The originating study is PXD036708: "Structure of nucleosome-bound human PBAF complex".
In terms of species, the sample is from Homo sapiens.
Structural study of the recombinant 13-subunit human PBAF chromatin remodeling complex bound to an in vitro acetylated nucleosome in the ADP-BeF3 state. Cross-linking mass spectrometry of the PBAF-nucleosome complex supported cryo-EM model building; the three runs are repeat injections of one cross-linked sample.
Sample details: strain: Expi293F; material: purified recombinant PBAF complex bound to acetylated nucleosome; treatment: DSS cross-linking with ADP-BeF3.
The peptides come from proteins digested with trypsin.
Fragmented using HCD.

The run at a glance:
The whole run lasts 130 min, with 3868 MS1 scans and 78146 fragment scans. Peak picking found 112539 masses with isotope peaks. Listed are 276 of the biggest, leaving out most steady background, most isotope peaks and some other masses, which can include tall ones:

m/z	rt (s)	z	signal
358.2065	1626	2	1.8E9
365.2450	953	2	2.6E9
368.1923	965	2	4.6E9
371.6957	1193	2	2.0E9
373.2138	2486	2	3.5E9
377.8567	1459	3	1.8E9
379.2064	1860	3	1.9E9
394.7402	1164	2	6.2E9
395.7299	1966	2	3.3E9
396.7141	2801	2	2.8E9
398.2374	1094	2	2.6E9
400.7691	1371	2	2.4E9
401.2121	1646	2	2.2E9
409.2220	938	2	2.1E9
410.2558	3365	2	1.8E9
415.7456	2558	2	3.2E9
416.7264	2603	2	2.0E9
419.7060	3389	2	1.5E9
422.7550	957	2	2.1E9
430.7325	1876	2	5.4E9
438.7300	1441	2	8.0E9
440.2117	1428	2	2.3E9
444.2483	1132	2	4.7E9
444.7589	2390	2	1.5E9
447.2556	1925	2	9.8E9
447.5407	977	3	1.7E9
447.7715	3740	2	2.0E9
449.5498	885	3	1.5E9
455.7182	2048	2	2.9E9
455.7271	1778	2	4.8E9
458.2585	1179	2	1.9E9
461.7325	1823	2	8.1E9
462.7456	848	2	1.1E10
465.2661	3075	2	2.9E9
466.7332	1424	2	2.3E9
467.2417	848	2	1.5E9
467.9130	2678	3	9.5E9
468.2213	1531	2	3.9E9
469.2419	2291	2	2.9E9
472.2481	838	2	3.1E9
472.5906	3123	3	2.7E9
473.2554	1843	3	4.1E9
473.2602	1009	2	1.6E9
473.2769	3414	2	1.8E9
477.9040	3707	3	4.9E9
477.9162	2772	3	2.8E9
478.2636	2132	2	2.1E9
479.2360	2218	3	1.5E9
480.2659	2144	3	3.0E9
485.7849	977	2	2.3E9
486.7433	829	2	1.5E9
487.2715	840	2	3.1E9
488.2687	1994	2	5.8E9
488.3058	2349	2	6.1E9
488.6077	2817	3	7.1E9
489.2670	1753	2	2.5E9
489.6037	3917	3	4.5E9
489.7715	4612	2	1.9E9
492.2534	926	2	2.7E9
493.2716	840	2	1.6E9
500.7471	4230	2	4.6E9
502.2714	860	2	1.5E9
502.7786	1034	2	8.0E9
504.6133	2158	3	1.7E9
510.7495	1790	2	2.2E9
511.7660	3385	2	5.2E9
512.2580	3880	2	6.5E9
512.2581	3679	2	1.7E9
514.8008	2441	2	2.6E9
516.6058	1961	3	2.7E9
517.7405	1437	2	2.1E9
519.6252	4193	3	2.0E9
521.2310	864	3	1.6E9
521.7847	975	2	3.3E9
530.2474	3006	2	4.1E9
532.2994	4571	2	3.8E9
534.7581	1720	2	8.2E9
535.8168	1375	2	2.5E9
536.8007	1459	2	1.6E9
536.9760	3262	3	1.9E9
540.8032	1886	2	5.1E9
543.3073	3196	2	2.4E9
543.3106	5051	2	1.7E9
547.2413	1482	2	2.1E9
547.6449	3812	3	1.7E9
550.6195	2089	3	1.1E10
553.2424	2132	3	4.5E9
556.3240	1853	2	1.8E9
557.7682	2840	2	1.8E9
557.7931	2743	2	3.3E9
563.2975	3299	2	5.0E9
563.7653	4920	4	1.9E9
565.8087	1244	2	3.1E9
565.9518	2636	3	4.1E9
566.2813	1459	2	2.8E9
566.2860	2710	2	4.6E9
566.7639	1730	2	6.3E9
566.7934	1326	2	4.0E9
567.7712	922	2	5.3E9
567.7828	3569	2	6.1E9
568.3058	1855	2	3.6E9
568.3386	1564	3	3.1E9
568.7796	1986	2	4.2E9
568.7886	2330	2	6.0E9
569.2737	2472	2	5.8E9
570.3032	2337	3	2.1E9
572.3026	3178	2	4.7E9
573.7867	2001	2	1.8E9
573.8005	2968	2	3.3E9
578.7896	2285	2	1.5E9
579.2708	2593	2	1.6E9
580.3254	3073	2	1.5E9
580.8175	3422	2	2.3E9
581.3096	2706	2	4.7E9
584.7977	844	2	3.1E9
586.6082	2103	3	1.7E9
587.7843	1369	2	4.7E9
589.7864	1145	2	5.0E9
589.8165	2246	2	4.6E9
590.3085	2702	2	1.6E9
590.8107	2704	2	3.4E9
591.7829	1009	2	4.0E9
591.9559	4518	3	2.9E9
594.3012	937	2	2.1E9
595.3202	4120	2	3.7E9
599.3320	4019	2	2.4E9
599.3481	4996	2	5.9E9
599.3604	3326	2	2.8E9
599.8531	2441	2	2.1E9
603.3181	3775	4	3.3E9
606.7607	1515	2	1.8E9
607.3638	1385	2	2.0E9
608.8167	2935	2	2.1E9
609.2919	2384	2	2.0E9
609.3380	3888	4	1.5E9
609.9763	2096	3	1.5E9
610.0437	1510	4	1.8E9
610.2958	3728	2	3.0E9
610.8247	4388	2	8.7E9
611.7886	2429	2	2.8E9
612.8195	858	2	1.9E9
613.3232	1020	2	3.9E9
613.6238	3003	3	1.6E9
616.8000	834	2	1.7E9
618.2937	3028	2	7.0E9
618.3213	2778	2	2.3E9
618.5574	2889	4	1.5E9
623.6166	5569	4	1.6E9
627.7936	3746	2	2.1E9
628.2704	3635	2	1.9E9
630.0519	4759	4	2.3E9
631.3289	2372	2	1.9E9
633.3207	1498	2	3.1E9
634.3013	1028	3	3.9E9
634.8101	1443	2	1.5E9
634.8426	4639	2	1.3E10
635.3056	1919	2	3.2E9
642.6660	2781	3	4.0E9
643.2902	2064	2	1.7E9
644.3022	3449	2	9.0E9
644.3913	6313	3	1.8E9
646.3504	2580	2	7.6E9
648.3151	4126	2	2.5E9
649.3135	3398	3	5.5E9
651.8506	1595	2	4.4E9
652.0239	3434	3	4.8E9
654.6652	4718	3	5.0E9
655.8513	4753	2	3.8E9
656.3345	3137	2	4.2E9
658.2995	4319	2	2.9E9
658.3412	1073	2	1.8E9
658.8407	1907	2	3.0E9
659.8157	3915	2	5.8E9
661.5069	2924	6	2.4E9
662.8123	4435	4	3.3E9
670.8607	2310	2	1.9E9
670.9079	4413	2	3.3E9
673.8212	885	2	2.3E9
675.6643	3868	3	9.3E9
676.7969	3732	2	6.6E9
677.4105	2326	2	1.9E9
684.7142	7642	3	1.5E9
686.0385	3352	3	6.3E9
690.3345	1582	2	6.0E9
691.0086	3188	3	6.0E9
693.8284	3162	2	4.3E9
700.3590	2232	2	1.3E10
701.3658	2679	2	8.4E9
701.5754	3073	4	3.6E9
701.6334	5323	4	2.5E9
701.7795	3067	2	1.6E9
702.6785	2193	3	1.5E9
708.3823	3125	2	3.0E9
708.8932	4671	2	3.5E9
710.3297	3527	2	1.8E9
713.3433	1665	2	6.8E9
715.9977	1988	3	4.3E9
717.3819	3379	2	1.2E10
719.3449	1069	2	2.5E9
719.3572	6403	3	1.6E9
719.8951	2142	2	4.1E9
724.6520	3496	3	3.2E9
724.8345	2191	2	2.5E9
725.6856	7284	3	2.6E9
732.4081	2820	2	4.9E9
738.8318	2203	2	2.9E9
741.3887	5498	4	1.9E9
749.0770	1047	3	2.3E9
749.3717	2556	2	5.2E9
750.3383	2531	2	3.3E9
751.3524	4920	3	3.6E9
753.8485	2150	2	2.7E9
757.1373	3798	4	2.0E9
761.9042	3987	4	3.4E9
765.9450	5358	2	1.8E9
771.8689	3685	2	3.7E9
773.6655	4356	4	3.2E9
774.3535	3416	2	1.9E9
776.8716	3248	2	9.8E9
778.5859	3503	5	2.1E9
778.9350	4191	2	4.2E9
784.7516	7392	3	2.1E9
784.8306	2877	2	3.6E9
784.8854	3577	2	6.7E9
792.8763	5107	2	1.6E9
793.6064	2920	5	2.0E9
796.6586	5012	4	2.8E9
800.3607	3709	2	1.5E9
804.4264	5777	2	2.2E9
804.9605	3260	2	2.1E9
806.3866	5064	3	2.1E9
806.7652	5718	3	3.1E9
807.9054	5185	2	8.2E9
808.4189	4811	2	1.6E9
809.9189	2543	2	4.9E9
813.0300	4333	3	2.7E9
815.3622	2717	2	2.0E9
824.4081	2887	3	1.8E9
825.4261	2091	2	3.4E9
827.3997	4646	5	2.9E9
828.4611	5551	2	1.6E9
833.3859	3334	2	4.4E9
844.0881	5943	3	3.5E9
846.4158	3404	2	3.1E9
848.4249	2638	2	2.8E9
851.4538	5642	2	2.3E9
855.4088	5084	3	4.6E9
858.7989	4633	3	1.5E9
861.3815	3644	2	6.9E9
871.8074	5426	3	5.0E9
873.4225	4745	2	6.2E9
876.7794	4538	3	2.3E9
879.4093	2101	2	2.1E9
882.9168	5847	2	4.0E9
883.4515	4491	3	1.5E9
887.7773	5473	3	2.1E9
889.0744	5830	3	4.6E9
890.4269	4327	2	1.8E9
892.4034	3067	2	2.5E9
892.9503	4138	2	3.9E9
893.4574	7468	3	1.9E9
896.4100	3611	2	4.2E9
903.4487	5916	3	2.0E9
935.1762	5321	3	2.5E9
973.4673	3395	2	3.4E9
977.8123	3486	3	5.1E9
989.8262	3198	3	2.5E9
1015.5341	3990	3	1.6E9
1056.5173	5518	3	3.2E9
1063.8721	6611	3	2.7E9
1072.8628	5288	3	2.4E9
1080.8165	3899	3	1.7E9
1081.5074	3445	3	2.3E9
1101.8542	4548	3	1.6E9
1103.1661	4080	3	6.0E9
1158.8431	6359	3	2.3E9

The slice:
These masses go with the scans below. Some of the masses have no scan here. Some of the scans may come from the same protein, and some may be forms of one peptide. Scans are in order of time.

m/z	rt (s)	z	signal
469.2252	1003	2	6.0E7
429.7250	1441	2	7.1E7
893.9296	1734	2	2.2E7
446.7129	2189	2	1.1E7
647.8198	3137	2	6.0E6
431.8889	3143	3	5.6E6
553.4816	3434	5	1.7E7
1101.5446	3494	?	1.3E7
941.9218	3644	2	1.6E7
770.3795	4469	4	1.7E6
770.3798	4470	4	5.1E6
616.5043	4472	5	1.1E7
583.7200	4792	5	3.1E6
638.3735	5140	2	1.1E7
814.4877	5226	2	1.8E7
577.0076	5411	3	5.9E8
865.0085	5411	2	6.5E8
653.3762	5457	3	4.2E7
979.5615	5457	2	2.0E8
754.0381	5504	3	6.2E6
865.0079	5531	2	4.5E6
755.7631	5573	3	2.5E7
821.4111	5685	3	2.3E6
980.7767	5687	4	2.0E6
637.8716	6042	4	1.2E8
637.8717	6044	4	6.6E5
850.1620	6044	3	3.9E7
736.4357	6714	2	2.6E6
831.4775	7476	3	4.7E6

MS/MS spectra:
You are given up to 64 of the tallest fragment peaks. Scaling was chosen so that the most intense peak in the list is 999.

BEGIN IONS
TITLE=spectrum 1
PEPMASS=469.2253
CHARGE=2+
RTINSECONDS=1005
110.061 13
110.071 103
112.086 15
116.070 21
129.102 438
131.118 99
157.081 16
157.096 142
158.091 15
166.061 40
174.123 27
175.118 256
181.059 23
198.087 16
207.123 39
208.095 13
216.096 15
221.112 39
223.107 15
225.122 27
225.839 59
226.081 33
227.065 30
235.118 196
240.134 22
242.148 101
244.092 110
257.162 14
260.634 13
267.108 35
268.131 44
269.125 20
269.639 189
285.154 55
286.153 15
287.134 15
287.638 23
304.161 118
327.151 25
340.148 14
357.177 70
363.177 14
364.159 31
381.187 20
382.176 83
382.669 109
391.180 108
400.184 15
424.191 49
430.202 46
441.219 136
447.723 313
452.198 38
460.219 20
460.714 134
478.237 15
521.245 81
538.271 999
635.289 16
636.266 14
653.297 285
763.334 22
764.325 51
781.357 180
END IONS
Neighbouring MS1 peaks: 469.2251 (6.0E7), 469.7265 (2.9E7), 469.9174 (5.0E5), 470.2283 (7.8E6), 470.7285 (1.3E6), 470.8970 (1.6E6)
Proposed sequence: [Carbamyl]-LQDPHER
How sure: 85%
Alternatives: -
Ions assigned:
175.12,y(1)
304.16,y(2)
441.22,y(3)
538.27,y(4)
269.64,y(4)(2+)
653.30,y(5)
327.15,y(5)(2+)
781.36,y(6)
391.18,y(6)(2+)
157.10,b(1)
285.15,b(2)
400.18,b(3)
763.33,b(6)
158.09,y(1)-NH3
286.15,y(2)-H2O
287.13,y(2)-NH3
424.19,y(3)-NH3
521.25,y(4)-NH3
260.63,y(4)-H2O(2+)
635.29,y(5)-H2O
636.27,y(5)-NH3
764.33,y(6)-NH3
382.67,y(6)-NH3(2+)
268.13,b(2)-NH3
129.10,a(1)
257.16,a(2)
460.22,prec-H2O(2+)
460.71,prec-NH3(2+)
207.12,int(PH-CO)
216.10,int(QD-CO)
235.12,int(PH)
244.09,int(QD)
267.11,int(HE)
364.16,int(PHE)
110.07,imm. H
112.09,imm. R-NH3

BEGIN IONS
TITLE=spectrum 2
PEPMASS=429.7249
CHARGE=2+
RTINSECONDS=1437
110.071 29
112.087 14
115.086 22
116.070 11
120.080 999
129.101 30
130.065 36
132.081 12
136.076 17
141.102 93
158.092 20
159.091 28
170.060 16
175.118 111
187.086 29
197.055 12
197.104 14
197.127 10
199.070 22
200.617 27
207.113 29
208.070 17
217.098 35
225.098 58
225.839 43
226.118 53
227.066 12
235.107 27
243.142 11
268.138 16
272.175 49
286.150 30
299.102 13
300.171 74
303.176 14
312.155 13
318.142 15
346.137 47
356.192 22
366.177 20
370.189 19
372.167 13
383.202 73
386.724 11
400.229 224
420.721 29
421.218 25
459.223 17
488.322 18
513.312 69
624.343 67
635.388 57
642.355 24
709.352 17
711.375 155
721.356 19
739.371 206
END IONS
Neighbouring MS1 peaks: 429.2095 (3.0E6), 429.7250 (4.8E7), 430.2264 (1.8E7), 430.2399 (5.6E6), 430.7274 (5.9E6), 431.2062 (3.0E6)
Proposed sequence: FSE[Dehydrated]IPQR
How sure: 50%
Alternatives: FS[Dehydrated]EIPQR (prob. 40%)
Ions assigned, taking the likeliest candidate:
175.12,y(1)
303.18,y(2)
400.23,y(3)
513.31,y(4)
624.34,y(5)
711.38,y(6)
356.19,y(6)(2+)
235.11,b(2)
346.14,b(3)
459.22,b(4)
158.09,y(1)-NH3
286.15,y(2)-NH3
383.20,y(3)-NH3
217.10,b(2)-H2O
207.11,a(2)
318.14,a(3)
420.72,prec-H2O(2+)
199.07,int(SE[Dehydrated])
226.12,int(PQ)
312.16,int(SE[Dehydrated]I)
112.09,imm. R-NH3
120.08,imm. F

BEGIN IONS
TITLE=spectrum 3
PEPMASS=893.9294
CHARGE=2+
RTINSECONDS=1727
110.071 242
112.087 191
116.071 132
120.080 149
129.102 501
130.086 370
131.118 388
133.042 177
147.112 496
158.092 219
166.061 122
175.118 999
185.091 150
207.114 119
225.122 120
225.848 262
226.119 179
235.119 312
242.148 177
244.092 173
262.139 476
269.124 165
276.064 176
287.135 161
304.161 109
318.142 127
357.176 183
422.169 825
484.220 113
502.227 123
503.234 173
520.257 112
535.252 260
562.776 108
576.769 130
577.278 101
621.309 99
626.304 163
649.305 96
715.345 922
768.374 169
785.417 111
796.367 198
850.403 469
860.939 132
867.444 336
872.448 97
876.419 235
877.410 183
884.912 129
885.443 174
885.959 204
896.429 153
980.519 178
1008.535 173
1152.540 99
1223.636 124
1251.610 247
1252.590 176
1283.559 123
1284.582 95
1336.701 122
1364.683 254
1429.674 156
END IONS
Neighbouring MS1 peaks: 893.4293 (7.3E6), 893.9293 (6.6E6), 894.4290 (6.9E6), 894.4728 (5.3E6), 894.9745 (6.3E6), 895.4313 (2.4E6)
Proposed sequence: LQDPHEREFVIC[Carbamidomethyl]DK at M+1
How sure: 99%
Alternatives: -
Ions assigned:
147.11,y(1)
262.14,y(2)
422.17,y(3)
535.25,y(4)
1429.67,y(11)
715.35,y(11)(2+)
242.15,b(2)
357.18,b(3)
876.42,b(7)
503.23,b(8)(2+)
1152.54,b(9)
576.77,b(9)(2+)
1251.61,b(10)
626.30,b(10)(2+)
1364.68,b(11)
129.10,y(1)-H2O
130.09,y(1)-NH3
225.12,b(2)-NH3
1336.70,a(11)
884.91,prec-NH3(2+)
235.12,int(PH)
244.09,int(QD)
276.06,int(C[Carbamidomethyl]D)
520.26,int(PHER)
649.31,int(PHERE)
796.37,int(PHEREF)
110.07,imm. H
112.09,imm. R-NH3
120.08,imm. F
133.04,imm. C(cam)

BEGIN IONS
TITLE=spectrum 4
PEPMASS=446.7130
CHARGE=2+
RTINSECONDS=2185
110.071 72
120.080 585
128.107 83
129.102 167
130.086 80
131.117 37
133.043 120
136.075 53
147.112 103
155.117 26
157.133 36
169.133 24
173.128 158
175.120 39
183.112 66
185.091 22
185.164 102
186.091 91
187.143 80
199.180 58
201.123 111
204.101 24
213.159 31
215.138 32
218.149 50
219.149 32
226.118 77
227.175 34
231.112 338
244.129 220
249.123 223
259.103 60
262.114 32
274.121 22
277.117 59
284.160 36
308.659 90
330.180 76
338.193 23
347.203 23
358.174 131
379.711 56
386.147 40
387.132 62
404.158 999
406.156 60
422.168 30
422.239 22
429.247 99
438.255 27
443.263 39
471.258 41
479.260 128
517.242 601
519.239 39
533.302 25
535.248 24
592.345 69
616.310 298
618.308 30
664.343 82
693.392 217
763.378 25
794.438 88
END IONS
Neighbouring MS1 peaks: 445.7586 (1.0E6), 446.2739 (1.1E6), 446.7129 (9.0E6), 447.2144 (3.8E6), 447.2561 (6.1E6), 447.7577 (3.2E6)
Proposed sequence: no peptide assigned

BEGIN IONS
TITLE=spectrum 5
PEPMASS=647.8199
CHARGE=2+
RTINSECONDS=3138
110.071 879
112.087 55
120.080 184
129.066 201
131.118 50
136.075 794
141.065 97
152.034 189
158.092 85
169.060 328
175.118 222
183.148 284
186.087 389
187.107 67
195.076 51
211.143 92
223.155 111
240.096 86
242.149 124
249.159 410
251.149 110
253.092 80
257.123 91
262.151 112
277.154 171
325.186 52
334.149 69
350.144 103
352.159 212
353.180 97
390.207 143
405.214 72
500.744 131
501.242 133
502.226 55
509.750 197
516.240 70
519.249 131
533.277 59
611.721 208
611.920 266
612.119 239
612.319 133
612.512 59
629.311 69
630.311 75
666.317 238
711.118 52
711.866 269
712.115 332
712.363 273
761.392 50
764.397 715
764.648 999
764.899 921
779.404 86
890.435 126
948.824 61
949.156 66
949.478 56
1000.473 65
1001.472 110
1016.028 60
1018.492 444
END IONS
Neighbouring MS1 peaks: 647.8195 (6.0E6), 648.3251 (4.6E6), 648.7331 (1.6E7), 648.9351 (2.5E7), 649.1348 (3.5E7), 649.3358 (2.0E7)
Proposed sequence: YLQQ[Ammonia-loss]IFESQR
How sure: 75%
Alternatives: -
Ions assigned:
175.12,y(1)
390.21,y(3)
519.25,y(4)
666.32,y(5)
779.40,y(6)
890.44,y(7)
1018.49,y(8)
509.75,y(8)(2+)
277.15,b(2)
405.21,b(3)
516.24,b(4)
158.09,y(1)-NH3
501.24,y(4)-H2O
502.23,y(4)-NH3
761.39,y(6)-H2O
1000.47,y(8)-H2O
1001.47,y(8)-NH3
500.74,y(8)-H2O(2+)
249.16,a(2)
353.18,int(LQQ[Ammonia-loss])
112.09,imm. R-NH3
120.08,imm. F
136.08,imm. Y

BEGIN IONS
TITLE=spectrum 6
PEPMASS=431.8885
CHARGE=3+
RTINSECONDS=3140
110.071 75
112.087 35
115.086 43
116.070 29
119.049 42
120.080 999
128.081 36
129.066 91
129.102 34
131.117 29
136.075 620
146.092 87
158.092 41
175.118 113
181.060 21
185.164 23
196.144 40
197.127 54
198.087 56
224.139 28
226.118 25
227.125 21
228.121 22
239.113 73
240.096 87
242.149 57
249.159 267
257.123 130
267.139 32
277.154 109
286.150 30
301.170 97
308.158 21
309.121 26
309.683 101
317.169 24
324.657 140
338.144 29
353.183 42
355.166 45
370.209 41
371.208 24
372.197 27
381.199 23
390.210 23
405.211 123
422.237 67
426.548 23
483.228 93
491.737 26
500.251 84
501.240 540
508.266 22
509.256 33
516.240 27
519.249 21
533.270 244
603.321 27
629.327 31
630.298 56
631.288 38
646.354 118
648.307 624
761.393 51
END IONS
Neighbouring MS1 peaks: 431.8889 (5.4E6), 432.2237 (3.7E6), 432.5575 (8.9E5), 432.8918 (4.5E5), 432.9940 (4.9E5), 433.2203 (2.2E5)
Proposed sequence: no reliable match

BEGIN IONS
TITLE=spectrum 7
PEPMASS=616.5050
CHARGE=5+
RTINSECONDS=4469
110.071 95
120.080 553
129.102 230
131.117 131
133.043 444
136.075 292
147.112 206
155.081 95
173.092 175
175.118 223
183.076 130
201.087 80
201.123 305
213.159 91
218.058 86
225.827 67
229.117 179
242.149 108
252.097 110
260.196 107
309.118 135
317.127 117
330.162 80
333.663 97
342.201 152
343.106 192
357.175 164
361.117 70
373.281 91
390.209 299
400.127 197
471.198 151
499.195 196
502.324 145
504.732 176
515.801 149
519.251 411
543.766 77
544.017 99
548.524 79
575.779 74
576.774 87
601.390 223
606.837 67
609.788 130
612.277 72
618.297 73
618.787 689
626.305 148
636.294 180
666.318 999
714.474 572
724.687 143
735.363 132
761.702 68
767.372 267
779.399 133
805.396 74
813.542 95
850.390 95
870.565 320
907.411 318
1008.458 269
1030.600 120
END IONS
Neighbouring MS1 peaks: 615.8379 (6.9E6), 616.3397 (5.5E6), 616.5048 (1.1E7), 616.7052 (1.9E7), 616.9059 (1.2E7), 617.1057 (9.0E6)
Proposed sequence: LQDPHEREFVIC[Carbamidomethyl]DKYLQQIFESQR
How sure: 90%
Alternatives: -
Ions assigned:
175.12,y(1)
390.21,y(3)
519.25,y(4)
666.32,y(5)
333.66,y(5)(2+)
779.40,y(6)
242.15,b(2)
357.18,b(3)
576.77,b(9)(2+)
626.31,b(10)(2+)
724.69,b(17)(3+)
767.37,b(18)(3+)
110.07,imm. H
120.08,imm. F
133.04,imm. C(cam)
136.08,imm. Y

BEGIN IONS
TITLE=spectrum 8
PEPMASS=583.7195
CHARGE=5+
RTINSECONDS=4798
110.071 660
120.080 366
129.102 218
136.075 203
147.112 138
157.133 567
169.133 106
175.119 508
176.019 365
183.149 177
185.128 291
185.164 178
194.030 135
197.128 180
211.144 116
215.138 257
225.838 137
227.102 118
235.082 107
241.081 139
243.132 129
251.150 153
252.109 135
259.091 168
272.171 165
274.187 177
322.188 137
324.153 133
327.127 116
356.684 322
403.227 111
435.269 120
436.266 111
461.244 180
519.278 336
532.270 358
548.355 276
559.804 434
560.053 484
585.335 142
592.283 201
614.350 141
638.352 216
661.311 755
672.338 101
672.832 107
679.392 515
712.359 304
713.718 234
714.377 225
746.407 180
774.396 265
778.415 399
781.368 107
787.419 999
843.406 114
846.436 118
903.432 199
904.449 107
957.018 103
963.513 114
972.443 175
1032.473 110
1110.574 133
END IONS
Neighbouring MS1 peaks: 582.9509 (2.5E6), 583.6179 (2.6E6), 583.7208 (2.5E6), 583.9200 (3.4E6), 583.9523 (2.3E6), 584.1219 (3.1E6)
Proposed sequence: LHALLMPPEPIIINHVISVDPN[Ammonia-loss]DQKK
How sure: 25%
Alternatives: LHALLMPPEPIIINHVISVDPNDQ[Ammonia-loss]KK (prob. 10%)
Ions assigned, taking the likeliest candidate:
147.11,y(1)
712.36,y(6)
356.68,y(6)(2+)
957.02,y(17)(2+)
638.35,y(17)(3+)
713.72,y(19)(3+)
251.15,b(2)
322.19,b(3)
435.27,b(4)
548.36,b(5)
679.39,b(6)
129.10,y(1)-H2O
324.15,int(PPE)
110.07,imm. H

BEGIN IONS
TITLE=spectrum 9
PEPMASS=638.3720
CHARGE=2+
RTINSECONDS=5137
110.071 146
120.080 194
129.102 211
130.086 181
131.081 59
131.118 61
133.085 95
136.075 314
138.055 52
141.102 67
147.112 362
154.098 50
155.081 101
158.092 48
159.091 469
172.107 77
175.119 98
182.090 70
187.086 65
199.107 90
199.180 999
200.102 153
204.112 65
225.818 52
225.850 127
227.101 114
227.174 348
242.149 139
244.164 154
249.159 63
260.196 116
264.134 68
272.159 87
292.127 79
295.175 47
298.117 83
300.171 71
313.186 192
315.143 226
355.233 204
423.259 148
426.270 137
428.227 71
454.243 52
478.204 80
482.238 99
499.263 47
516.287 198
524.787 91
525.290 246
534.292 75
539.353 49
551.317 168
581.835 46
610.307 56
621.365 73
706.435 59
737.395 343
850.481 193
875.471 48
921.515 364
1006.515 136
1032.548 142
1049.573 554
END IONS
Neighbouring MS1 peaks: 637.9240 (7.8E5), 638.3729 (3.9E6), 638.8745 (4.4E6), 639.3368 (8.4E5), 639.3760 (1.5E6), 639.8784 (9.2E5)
Proposed sequence: IIQALWQYIK
How sure: 99%
Alternatives: -
Ions assigned:
147.11,y(1)
260.20,y(2)
423.26,y(3)
551.32,y(4)
737.40,y(5)
850.48,y(6)
921.52,y(7)
1049.57,y(8)
525.29,y(8)(2+)
581.84,y(9)(2+)
227.17,b(2)
355.23,b(3)
426.27,b(4)
539.35,b(5)
129.10,y(1)-H2O
130.09,y(1)-NH3
534.29,y(4)-NH3
1032.55,y(8)-NH3
199.18,a(2)
172.11,int(QA-CO)
200.10,int(QA)
242.15,int(IQ)
264.13,int(QY-CO)
292.13,int(QY)
300.17,int(LW)
313.19,int(IQA)
315.14,int(WQ)
428.23,int(LWQ)
478.20,int(WQY)
499.26,int(QALW)
136.08,imm. Y
159.09,imm. W

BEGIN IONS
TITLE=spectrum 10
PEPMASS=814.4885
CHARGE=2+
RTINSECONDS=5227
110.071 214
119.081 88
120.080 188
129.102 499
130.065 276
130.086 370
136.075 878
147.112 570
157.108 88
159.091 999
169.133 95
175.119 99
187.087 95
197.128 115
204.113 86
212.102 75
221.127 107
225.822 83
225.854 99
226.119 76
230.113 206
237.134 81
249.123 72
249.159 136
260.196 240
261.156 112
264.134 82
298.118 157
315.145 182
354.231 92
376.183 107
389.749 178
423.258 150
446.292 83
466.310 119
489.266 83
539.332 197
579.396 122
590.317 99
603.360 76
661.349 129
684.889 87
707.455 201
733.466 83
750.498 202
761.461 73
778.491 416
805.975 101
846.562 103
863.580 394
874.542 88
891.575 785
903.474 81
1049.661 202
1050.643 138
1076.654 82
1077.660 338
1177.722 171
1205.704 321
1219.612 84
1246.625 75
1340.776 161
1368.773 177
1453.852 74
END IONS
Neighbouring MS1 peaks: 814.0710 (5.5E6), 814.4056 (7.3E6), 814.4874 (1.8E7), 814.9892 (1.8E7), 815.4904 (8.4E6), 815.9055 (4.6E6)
Relative to scan 9, this peptide measures about 352.23 Da heavier. Shared peaks include that scan's y(1), y(2) and y(3). Moved by the same mass: scan 9's b(2) to 579.40 (b(5) here), b(3) to 707.46 (b(6) here), b(4) to 778.49 (b(7) here), b(5) to 891.58 (b(8) here).
Proposed sequence: RPVIIQALWQYIK
How sure: 90%
Alternatives: -
Ions assigned:
147.11,y(1)
260.20,y(2)
423.26,y(3)
466.31,b(4)
579.40,b(5)
707.46,b(6)
354.23,b(6)(2+)
778.49,b(7)
389.75,b(7)(2+)
891.58,b(8)
446.29,b(8)(2+)
1077.66,b(9)
539.33,b(9)(2+)
1205.70,b(10)
603.36,b(10)(2+)
1368.77,b(11)
684.89,b(11)(2+)
129.10,y(1)-H2O
130.09,y(1)-NH3
237.13,b(2)-NH3
761.46,b(7)-NH3
874.54,b(8)-NH3
750.50,a(7)
863.58,a(8)
1049.66,a(9)
1177.72,a(10)
1340.78,a(11)
805.98,prec-NH3(2+)
169.13,int(PV-CO)
197.13,int(PV)
315.15,int(WQ)
136.08,imm. Y
159.09,imm. W

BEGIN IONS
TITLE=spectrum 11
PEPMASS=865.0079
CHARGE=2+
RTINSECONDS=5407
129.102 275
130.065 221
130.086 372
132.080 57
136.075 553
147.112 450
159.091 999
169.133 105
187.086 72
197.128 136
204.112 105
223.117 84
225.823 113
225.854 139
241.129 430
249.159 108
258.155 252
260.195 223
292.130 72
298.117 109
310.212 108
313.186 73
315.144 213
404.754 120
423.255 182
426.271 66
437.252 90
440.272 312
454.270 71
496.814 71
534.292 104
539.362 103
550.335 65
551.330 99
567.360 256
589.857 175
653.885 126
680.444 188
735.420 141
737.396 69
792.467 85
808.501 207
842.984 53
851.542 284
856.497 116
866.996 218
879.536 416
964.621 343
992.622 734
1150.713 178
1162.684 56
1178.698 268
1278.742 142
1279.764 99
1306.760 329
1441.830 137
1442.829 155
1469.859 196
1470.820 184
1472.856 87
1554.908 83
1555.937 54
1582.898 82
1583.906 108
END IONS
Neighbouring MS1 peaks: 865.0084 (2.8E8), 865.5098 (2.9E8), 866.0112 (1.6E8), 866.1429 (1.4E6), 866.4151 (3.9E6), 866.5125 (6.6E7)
Against scan 10, this peptide measures about 101.04 Da heavier. Shared peaks include scan 10's y(1), y(2) and y(3). Moved by the same mass, divided by the ion's charge: that scan's b(4) to 567.36 (b(5) here), b(5) to 680.44 (b(6) here), b(6) to 808.50 (b(7) here), b(6)(2+) to 404.75 (b(7)(2+) here), b(7) to 879.54 (b(8) here).
Proposed sequence: TRPVIIQALWQYIK
How sure: 99%
Alternatives: -
Ions assigned:
147.11,y(1)
260.20,y(2)
423.26,y(3)
737.40,y(5)
258.16,b(2)
567.36,b(5)
680.44,b(6)
808.50,b(7)
404.75,b(7)(2+)
879.54,b(8)
440.27,b(8)(2+)
992.62,b(9)
496.81,b(9)(2+)
1178.70,b(10)
589.86,b(10)(2+)
1306.76,b(11)
653.89,b(11)(2+)
735.42,b(12)(2+)
1582.90,b(13)
129.10,y(1)-H2O
130.09,y(1)-NH3
534.29,y(4)-NH3
241.13,b(2)-NH3
437.25,b(4)-NH3
550.34,b(5)-NH3
539.36,a(5)
851.54,a(8)
964.62,a(9)
1150.71,a(10)
1554.91,a(13)
856.50,prec-NH3(2+)
169.13,int(PV-CO)
197.13,int(PV)
292.13,int(QY)
310.21,int(PVI)
313.19,int(IQA)
315.14,int(WQ)
426.27,int(IIQA)
136.08,imm. Y
159.09,imm. W
1583.91,b(13) isotope

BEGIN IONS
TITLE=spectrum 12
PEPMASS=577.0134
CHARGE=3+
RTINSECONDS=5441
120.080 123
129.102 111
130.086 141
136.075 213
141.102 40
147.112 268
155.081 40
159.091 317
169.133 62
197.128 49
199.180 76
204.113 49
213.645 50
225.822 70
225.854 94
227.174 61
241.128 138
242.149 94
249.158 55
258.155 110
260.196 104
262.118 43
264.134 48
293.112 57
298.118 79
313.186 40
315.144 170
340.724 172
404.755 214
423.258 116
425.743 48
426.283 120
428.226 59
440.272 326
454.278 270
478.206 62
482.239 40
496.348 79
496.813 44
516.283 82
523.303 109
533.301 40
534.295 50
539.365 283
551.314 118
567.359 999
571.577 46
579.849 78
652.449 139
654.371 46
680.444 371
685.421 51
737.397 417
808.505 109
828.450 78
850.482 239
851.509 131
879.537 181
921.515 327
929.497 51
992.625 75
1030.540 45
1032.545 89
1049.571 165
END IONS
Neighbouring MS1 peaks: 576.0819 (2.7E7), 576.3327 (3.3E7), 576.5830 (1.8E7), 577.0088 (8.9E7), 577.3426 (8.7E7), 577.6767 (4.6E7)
The same neutral mass as scan 11, in a different charge state. Recurring here: that scan's b(8), b(8)(2+), b(9), b(9)(2+), y(1), y(2), y(3) and y(5).
Proposed sequence: TRPVIIQALWQYIK
How sure: 90%
Alternatives: -
Ions assigned:
147.11,y(1)
260.20,y(2)
423.26,y(3)
551.31,y(4)
737.40,y(5)
850.48,y(6)
425.74,y(6)(2+)
921.52,y(7)
1049.57,y(8)
258.16,b(2)
454.28,b(4)
567.36,b(5)
680.44,b(6)
340.72,b(6)(2+)
808.51,b(7)
404.76,b(7)(2+)
879.54,b(8)
440.27,b(8)(2+)
992.63,b(9)
496.81,b(9)(2+)
129.10,y(1)-H2O
130.09,y(1)-NH3
534.30,y(4)-NH3
1032.55,y(8)-NH3
241.13,b(2)-NH3
426.28,a(4)
539.37,a(5)
652.45,a(6)
169.13,int(PV-CO)
197.13,int(PV)
199.18,int(II-CO)
227.17,int(II)
242.15,int(IQ)
313.19,int(IQA)
315.14,int(WQ)
428.23,int(LWQ)
478.21,int(WQY)
136.08,imm. Y
159.09,imm. W

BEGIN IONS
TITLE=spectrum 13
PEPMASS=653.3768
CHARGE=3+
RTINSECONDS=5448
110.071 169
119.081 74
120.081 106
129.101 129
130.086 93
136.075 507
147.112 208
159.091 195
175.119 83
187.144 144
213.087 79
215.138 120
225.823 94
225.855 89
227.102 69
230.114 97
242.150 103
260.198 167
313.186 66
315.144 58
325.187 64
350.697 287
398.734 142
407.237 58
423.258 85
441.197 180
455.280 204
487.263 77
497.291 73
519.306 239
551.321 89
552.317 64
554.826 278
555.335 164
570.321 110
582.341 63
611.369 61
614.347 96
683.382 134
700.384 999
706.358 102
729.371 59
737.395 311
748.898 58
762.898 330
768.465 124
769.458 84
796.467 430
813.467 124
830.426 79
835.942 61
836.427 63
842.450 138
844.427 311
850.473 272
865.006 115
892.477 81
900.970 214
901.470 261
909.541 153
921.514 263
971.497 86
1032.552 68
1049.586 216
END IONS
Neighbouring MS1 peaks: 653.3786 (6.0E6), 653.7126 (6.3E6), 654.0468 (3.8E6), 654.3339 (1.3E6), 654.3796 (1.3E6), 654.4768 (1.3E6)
Relative to scan 12, this peptide measures about 229.09 Da heavier. Shared peaks include that scan's y(1), y(2), y(3), y(4), y(5), y(6), y(7) and y(8). Moved by the same mass, divided by the ion's charge: that scan's b(4) to 683.38 (b(6) here), b(5) to 796.47 (b(7) here), b(6) to 909.54 (b(8) here), b(6)(2+) to 455.28 (b(8)(2+) here), b(7)(2+) to 519.31 (b(9)(2+) here).
Proposed sequence: TQTRPVIIQALWQYIK
How sure: 99%
Alternatives: -
Ions assigned:
147.11,y(1)
260.20,y(2)
423.26,y(3)
551.32,y(4)
737.40,y(5)
850.47,y(6)
921.51,y(7)
1049.59,y(8)
865.01,y(14)(2+)
230.11,b(2)
487.26,b(4)
683.38,b(6)
796.47,b(7)
398.73,b(7)(2+)
909.54,b(8)
455.28,b(8)(2+)
519.31,b(9)(2+)
554.83,b(10)(2+)
611.37,b(11)(2+)
129.10,y(1)-H2O
130.09,y(1)-NH3
1032.55,y(8)-NH3
213.09,b(2)-NH3
768.47,a(7)
242.15,int(IQ)
313.19,int(IQA)
315.14,int(WQ)
136.08,imm. Y
159.09,imm. W

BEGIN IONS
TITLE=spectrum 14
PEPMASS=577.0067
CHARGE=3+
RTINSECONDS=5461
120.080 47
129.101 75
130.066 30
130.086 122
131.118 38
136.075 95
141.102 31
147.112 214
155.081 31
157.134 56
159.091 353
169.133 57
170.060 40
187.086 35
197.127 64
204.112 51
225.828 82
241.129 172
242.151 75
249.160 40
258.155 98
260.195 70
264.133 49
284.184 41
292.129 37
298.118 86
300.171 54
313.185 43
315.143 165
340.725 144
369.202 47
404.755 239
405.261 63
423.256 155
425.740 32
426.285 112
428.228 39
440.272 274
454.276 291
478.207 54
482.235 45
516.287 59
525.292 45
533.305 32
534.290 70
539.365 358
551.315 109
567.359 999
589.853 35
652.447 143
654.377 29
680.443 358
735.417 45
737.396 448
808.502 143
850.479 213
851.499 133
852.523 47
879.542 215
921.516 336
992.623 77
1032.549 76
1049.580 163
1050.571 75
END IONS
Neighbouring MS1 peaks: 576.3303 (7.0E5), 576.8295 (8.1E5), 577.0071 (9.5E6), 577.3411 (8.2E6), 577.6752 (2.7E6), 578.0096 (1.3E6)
Same neutral mass as scan 11, in a different charge state. Shared peaks include scan 11's b(8)(2+), b(9), b(10)(2+), b(12)(2+), y(1), y(2), y(3) and y(5).
Proposed sequence: TRPVIIQALWQYIK
How sure: 99%
Alternatives: -
Ions assigned:
147.11,y(1)
260.20,y(2)
423.26,y(3)
551.32,y(4)
737.40,y(5)
369.20,y(5)(2+)
850.48,y(6)
425.74,y(6)(2+)
921.52,y(7)
1049.58,y(8)
525.29,y(8)(2+)
258.16,b(2)
454.28,b(4)
567.36,b(5)
284.18,b(5)(2+)
680.44,b(6)
340.73,b(6)(2+)
808.50,b(7)
404.76,b(7)(2+)
879.54,b(8)
440.27,b(8)(2+)
992.62,b(9)
589.85,b(10)(2+)
735.42,b(12)(2+)
129.10,y(1)-H2O
130.09,y(1)-NH3
533.31,y(4)-H2O
534.29,y(4)-NH3
1032.55,y(8)-NH3
241.13,b(2)-NH3
539.37,a(5)
652.45,a(6)
169.13,int(PV-CO)
197.13,int(PV)
242.15,int(IQ)
264.13,int(QY-CO)
292.13,int(QY)
300.17,int(LW)
313.19,int(IQA)
315.14,int(WQ)
428.23,int(LWQ)
478.21,int(WQY)
136.08,imm. Y
159.09,imm. W

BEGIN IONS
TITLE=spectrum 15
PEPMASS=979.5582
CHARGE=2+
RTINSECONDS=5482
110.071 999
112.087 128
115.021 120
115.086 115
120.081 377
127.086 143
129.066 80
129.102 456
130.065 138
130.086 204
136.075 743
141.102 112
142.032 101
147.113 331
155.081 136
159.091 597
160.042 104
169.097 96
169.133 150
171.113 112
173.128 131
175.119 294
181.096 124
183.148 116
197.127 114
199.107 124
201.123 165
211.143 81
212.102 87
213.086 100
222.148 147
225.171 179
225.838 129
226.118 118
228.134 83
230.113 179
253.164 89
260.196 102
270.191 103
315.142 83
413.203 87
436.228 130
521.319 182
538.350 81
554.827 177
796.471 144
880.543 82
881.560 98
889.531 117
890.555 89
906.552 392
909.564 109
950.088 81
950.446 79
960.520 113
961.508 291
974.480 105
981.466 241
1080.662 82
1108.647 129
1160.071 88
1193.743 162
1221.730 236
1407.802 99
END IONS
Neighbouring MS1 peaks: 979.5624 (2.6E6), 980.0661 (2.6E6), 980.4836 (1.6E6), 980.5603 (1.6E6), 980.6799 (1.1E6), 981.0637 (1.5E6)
Same neutral mass as scan 13, at another charge. The peaks in common include scan 13's b(2), b(7), b(10)(2+), y(1) and y(2).
Proposed sequence: TQTRPVIIQALWQYIK
How sure: 99%
Alternatives: -
Ions assigned:
147.11,y(1)
260.20,y(2)
230.11,b(2)
796.47,b(7)
1108.65,b(10)
554.83,b(10)(2+)
1221.73,b(11)
1407.80,b(12)
129.10,y(1)-H2O
130.09,y(1)-NH3
212.10,b(2)-H2O
213.09,b(2)-NH3
1193.74,a(11)
112.09,imm. R-NH3
136.08,imm. Y
159.09,imm. W

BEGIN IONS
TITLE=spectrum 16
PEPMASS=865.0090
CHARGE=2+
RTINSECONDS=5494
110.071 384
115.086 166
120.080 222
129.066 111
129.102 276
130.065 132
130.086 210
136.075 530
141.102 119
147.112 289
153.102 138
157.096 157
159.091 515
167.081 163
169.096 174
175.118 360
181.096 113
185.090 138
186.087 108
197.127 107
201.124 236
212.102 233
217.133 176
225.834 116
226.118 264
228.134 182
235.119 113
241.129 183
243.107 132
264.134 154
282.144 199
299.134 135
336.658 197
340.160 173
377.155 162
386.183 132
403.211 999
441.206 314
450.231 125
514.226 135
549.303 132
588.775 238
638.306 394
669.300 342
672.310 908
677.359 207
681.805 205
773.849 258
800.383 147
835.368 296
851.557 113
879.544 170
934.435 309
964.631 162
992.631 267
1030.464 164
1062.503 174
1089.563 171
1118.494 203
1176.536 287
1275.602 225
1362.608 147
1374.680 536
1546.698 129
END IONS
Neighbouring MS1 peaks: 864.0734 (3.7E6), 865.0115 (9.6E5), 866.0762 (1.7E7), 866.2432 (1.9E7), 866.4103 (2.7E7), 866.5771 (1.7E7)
Proposed sequence: TRPVIIQALWQYIK
How sure: 35%
Alternatives: -
Ions assigned:
147.11,y(1)
879.54,b(8)
992.63,b(9)
129.10,y(1)-H2O
130.09,y(1)-NH3
241.13,b(2)-NH3
964.63,a(9)
136.08,imm. Y
159.09,imm. W

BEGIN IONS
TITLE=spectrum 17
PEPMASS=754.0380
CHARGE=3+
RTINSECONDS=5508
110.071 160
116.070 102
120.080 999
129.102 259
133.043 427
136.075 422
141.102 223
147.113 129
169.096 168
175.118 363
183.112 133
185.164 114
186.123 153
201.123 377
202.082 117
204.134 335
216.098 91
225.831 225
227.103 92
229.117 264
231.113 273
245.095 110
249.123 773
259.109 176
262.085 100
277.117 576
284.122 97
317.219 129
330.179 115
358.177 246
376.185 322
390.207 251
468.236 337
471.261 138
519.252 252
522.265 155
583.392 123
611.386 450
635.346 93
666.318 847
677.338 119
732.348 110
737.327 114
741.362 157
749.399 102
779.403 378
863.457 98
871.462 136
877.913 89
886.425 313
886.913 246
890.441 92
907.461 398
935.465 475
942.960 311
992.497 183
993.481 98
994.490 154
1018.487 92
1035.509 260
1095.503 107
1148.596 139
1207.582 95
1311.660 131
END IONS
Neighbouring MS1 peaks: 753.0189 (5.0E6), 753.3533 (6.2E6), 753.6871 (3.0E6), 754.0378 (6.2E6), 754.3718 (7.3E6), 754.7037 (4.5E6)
Against scan 7, the neutral mass is about 818.40 Da lighter. Shared peaks include scan 7's y(1), y(3), y(4), y(5) and y(6).
Proposed sequence: EFVIC[Carbamidomethyl]DK[Carbamidomethyl]YLQQIFESQR
How sure: 60%
Alternatives: EFVIC[Carbamidomethyl]D[Carbamidomethyl]KYLQQIFESQR (prob. 15%)
Ions assigned, taking the likeliest candidate:
175.12,y(1)
390.21,y(3)
519.25,y(4)
666.32,y(5)
779.40,y(6)
907.46,y(7)
1035.51,y(8)
1148.60,y(9)
1311.66,y(10)
886.43,y(13)(2+)
942.96,y(14)(2+)
992.50,y(15)(2+)
277.12,b(2)
376.19,b(3)
677.34,b(10)(2+)
741.36,b(11)(2+)
890.44,y(7)-NH3
1018.49,y(8)-NH3
877.91,y(13)-NH3(2+)
259.11,b(2)-H2O
358.18,b(3)-H2O
471.26,b(4)-H2O
1207.58,b(9)-H2O
732.35,b(11)-H2O(2+)
249.12,a(2)
216.10,int(SQ)
120.08,imm. F
133.04,imm. C(cam)
136.08,imm. Y

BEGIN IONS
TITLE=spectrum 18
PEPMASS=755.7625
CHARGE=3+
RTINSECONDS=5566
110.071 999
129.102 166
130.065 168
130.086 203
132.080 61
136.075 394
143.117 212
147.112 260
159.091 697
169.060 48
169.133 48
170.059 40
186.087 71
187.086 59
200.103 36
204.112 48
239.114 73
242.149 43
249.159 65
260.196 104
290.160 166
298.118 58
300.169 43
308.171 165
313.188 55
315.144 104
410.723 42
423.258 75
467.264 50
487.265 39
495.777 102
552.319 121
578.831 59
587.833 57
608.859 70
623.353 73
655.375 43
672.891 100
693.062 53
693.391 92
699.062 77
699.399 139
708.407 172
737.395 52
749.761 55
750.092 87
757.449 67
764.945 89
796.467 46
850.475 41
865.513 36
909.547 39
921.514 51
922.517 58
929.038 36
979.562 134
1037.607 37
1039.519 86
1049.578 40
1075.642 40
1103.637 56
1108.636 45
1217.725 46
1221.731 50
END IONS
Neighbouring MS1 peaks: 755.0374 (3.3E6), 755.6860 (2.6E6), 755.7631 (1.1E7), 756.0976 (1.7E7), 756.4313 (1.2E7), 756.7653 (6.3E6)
Against scan 13, the neutral mass is about 307.16 Da heavier. Recurring here: that scan's y(1), y(2), y(3), y(5), y(6), y(7) and y(8). Shifted by that mass, divided by the ion's charge: scan 13's b(7) to 1103.64 (b(10) here), b(7)(2+) to 552.32 (b(10)(2+) here), b(8)(2+) to 608.86 (b(11)(2+) here), b(9)(2+) to 672.89 (b(12)(2+) here), b(10)(2+) to 708.41 (b(13)(2+) here).
Proposed sequence: GIHTQTRPVIIQALWQYIK
How sure: 99%
Alternatives: -
Ions assigned:
147.11,y(1)
260.20,y(2)
423.26,y(3)
737.40,y(5)
850.48,y(6)
921.51,y(7)
1049.58,y(8)
929.04,y(15)(2+)
979.56,y(16)(2+)
699.06,y(17)(3+)
308.17,b(3)
495.78,b(9)(2+)
1103.64,b(10)
552.32,b(10)(2+)
608.86,b(11)(2+)
672.89,b(12)(2+)
708.41,b(13)(2+)
764.95,b(14)(2+)
129.10,y(1)-H2O
130.09,y(1)-NH3
290.16,b(3)-H2O
487.27,b(9)-NH3(2+)
699.40,b(13)-H2O(2+)
143.12,a(2)
749.76,prec-H2O(3+)
750.09,prec-NH3(3+)
200.10,int(QA)
239.11,int(HT)
242.15,int(IQ)
300.17,int(LW)
313.19,int(IQA)
315.14,int(WQ)
110.07,imm. H
136.08,imm. Y
159.09,imm. W
922.52,y(7) isotope

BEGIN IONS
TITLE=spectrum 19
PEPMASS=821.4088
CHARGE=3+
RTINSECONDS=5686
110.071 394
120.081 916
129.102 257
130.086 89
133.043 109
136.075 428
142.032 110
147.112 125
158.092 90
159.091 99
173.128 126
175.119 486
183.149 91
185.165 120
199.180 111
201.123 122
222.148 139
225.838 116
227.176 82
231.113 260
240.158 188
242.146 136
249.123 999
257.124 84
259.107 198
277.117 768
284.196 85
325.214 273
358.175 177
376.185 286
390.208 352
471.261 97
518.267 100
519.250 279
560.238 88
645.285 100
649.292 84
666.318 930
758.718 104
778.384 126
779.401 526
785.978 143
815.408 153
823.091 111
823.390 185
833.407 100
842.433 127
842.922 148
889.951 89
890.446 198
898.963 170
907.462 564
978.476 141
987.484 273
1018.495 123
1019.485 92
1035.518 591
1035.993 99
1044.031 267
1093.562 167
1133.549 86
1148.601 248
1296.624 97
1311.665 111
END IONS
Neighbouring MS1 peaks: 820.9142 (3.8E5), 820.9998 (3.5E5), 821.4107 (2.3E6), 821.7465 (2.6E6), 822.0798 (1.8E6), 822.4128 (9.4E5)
Proposed sequence: EFVIC[Carbamidomethyl]DKYLQQIFESQRMK
How sure: 90%
Alternatives: -
Ions assigned:
147.11,y(1)
778.38,y(6)
987.48,y(15)(2+)
1044.03,y(16)(2+)
1093.56,y(17)(2+)
277.12,b(2)
376.19,b(3)
649.29,b(5)
1296.62,b(10)
842.92,b(13)(2+)
129.10,y(1)-H2O
130.09,y(1)-NH3
1148.60,y(9)-H2O
898.96,y(14)-NH3(2+)
978.48,y(15)-H2O(2+)
1035.52,y(16)-NH3(2+)
259.11,b(2)-H2O
358.18,b(3)-H2O
471.26,b(4)-H2O
249.12,a(2)
815.41,prec-H2O(3+)
257.12,int(QQ)
120.08,imm. F
133.04,imm. C(cam)
136.08,imm. Y

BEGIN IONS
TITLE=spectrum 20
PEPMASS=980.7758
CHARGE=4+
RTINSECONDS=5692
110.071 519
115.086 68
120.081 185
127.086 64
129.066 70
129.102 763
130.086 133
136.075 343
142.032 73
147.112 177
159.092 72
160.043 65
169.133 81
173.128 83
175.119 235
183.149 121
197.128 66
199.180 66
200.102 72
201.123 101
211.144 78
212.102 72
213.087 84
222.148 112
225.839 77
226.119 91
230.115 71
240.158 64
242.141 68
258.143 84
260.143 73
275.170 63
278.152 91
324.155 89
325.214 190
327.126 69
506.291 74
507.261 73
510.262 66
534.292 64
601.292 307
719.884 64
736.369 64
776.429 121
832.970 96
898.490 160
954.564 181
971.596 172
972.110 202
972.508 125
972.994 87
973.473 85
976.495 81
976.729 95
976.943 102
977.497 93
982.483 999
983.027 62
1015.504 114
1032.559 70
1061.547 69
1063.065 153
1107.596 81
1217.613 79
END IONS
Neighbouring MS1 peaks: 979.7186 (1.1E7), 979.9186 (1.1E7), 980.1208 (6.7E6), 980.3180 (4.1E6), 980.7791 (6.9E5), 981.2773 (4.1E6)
Proposed sequence: MKFSEIPQRLHALLMPPEPIIINHVISVDPNDQK
How sure: 90%
Alternatives: -
Ions assigned:
147.11,y(1)
275.17,y(2)
601.29,y(5)
1015.50,y(9)
1063.07,y(19)(2+)
260.14,b(2)
736.37,b(6)
719.88,b(12)(2+)
776.43,b(13)(2+)
832.97,b(14)(2+)
898.49,b(15)(2+)
129.10,y(1)-H2O
130.09,y(1)-NH3
258.14,y(2)-NH3
324.16,int(PPE)
534.29,int(PPEPI)
110.07,imm. H
120.08,imm. F

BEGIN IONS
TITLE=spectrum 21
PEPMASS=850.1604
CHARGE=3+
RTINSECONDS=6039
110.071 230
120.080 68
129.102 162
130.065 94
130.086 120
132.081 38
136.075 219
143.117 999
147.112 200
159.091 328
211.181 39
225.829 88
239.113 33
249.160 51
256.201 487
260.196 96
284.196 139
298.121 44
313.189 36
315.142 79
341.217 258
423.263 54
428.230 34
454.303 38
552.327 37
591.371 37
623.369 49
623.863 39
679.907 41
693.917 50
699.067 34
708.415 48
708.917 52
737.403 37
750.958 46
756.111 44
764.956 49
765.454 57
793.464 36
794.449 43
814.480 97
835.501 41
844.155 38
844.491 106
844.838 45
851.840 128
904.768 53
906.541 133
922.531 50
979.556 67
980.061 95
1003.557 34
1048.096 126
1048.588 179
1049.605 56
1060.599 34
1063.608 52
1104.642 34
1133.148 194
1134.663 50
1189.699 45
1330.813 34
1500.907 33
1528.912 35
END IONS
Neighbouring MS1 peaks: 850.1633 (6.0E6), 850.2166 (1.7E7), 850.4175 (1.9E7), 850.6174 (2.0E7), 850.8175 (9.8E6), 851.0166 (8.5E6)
Against scan 18, the neutral mass is about 283.19 Da heavier. Shared peaks include scan 18's y(1), y(2), y(3), y(5) and y(16)(2+). Shifted by that mass, divided by the ion's charge: scan 18's b(3) to 591.37 (b(5) here), b(10)(2+) to 693.92 (b(12)(2+) here), b(12)(2+) to 814.48 (b(14)(2+) here), b(14)(2+) to 906.54 (b(16)(2+) here), y(17)(3+) to 793.46 (y(20)(3+) here).
Proposed sequence: [Carbamidomethyl]-LLGIHTQTRPVIIQALWQYIK
How sure: 85%
Alternatives: -
Ions assigned:
147.11,y(1)
260.20,y(2)
423.26,y(3)
737.40,y(5)
979.56,y(16)(2+)
1048.10,y(17)(2+)
1104.64,y(18)(2+)
1133.15,y(19)(2+)
1189.70,y(20)(2+)
793.46,y(20)(3+)
284.20,b(2)
341.22,b(3)
454.30,b(4)
591.37,b(5)
693.92,b(12)(2+)
814.48,b(14)(2+)
906.54,b(16)(2+)
1063.61,b(18)(2+)
129.10,y(1)-H2O
130.09,y(1)-NH3
1060.60,b(9)-NH3
143.12,a(1)
256.20,a(2)
844.16,prec-H2O(3+)
844.49,prec-NH3(3+)
239.11,int(HT)
313.19,int(IQA)
428.23,int(LWQ)
110.07,imm. H
136.08,imm. Y
159.09,imm. W
980.06,y(16)(2+) isotope

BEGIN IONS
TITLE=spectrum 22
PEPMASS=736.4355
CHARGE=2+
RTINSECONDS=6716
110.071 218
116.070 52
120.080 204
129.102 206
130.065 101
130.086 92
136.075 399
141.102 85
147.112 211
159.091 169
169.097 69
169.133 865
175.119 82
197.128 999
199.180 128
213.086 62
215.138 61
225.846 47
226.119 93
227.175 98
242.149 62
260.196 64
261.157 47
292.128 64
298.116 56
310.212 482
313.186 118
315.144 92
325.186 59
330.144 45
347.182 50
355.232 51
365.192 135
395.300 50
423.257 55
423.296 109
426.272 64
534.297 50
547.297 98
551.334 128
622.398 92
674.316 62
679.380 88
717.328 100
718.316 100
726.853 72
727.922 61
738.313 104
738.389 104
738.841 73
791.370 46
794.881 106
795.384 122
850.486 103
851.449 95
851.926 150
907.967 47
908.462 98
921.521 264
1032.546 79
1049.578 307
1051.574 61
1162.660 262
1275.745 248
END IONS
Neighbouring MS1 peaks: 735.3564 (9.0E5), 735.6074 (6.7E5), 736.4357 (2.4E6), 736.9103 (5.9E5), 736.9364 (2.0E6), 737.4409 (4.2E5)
Against scan 10, this peptide measures about 156.11 Da lighter. Recurring here: scan 10's y(1), y(2) and y(3). Moved by the same mass: scan 10's b(4) to 310.21 (b(3) here), b(5) to 423.30 (b(4) here), b(7) to 622.40 (b(6) here).
Proposed sequence: PVIIQALWQYIK
How sure: 99%
Alternatives: -
Ions assigned:
147.11,y(1)
260.20,y(2)
423.26,y(3)
850.49,y(6)
921.52,y(7)
1049.58,y(8)
1162.66,y(9)
1275.75,y(10)
197.13,b(2)
310.21,b(3)
423.30,b(4)
622.40,b(6)
129.10,y(1)-H2O
130.09,y(1)-NH3
534.30,y(4)-NH3
1032.55,y(8)-NH3
169.13,a(2)
395.30,a(4)
727.92,prec-NH3(2+)
199.18,int(II-CO)
227.18,int(II)
242.15,int(IQ)
292.13,int(QY)
313.19,int(IQA)
315.14,int(WQ)
355.23,int(IIQ)
426.27,int(IIQA)
136.08,imm. Y
159.09,imm. W

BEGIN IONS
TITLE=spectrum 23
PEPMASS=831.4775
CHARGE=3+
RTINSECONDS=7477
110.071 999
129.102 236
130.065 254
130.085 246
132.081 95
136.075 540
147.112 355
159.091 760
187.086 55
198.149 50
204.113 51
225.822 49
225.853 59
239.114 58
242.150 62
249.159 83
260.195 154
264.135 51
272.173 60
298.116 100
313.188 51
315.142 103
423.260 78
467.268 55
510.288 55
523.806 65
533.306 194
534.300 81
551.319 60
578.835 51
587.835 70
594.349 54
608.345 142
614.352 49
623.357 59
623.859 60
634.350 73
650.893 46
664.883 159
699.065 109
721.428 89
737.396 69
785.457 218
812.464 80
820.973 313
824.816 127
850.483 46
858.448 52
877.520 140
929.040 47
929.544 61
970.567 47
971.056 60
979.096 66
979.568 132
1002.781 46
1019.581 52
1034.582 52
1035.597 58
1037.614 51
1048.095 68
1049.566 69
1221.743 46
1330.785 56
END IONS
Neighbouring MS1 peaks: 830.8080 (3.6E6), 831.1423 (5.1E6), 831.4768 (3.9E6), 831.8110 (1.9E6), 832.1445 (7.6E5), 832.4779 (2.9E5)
Proposed sequence: not identified

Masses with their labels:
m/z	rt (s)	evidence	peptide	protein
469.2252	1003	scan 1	[Carbamyl]-LQDPHER	SMARCD1
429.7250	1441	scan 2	FSE[Dehydrated]IPQR (site uncertain)	SMARCD1 (or a close relative)
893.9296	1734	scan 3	LQDPHEREFVIC[Carbamidomethyl]DK at M+1	SMARCD1
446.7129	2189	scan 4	unknown	-
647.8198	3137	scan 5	YLQQ[Ammonia-loss]IFESQR (uncertain)	SMARCD1, if the peptide is right
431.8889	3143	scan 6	unknown	-
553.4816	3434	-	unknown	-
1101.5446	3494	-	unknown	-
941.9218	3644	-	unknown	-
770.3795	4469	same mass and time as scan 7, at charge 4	LQDPHEREFVIC[Carbamidomethyl]DKYLQQIFESQR	SMARCD1
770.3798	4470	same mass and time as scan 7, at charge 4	LQDPHEREFVIC[Carbamidomethyl]DKYLQQIFESQR	SMARCD1
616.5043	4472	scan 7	LQDPHEREFVIC[Carbamidomethyl]DKYLQQIFESQR	SMARCD1
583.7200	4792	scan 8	LHALLMPPEPIIINHVISVDPN[Ammonia-loss]DQKK (only a guess)	SMARCD1, if the peptide is right
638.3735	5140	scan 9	IIQALWQYIK	SMARCD1
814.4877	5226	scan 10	RPVIIQALWQYIK	SMARCD1
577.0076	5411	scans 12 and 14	TRPVIIQALWQYIK	SMARCD1
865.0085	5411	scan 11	TRPVIIQALWQYIK	SMARCD1
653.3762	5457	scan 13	TQTRPVIIQALWQYIK	SMARCD1
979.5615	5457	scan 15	TQTRPVIIQALWQYIK	SMARCD1
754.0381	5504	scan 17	EFVIC[Carbamidomethyl]DK[Carbamidomethyl]YLQQIFESQR (uncertain)	SMARCD1, if the peptide is right
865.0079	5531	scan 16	TRPVIIQALWQYIK (only a guess)	SMARCD1, if the peptide is right
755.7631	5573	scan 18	GIHTQTRPVIIQALWQYIK	SMARCD1
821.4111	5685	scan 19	EFVIC[Carbamidomethyl]DKYLQQIFESQRMK	SMARCD1
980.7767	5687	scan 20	MKFSEIPQRLHALLMPPEPIIINHVISVDPNDQK	SMARCD1
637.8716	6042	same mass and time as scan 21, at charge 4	[Carbamidomethyl]-LLGIHTQTRPVIIQALWQYIK	SMARCD1
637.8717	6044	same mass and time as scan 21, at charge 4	[Carbamidomethyl]-LLGIHTQTRPVIIQALWQYIK	SMARCD1
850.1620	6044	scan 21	[Carbamidomethyl]-LLGIHTQTRPVIIQALWQYIK	SMARCD1
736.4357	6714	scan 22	PVIIQALWQYIK	SMARCD1
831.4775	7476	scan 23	unknown	-

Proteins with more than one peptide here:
- Scans 1, 2, 3, 7, 9, 10, 11, 12, 13, 14, 15, 18, 19, 20, 21 and 22: 13 peptides of SWI/SNF-related matrix-associated actin-dependent regulator of chromatin subfamily D member 1 (SMARCD1, Q96GM5). These scans cover residues 304-324 and 328-385 of its 515 residues. 1 of the peptides could also come from a close relative. Scans 5, 8, 16 and 17 may belong here too.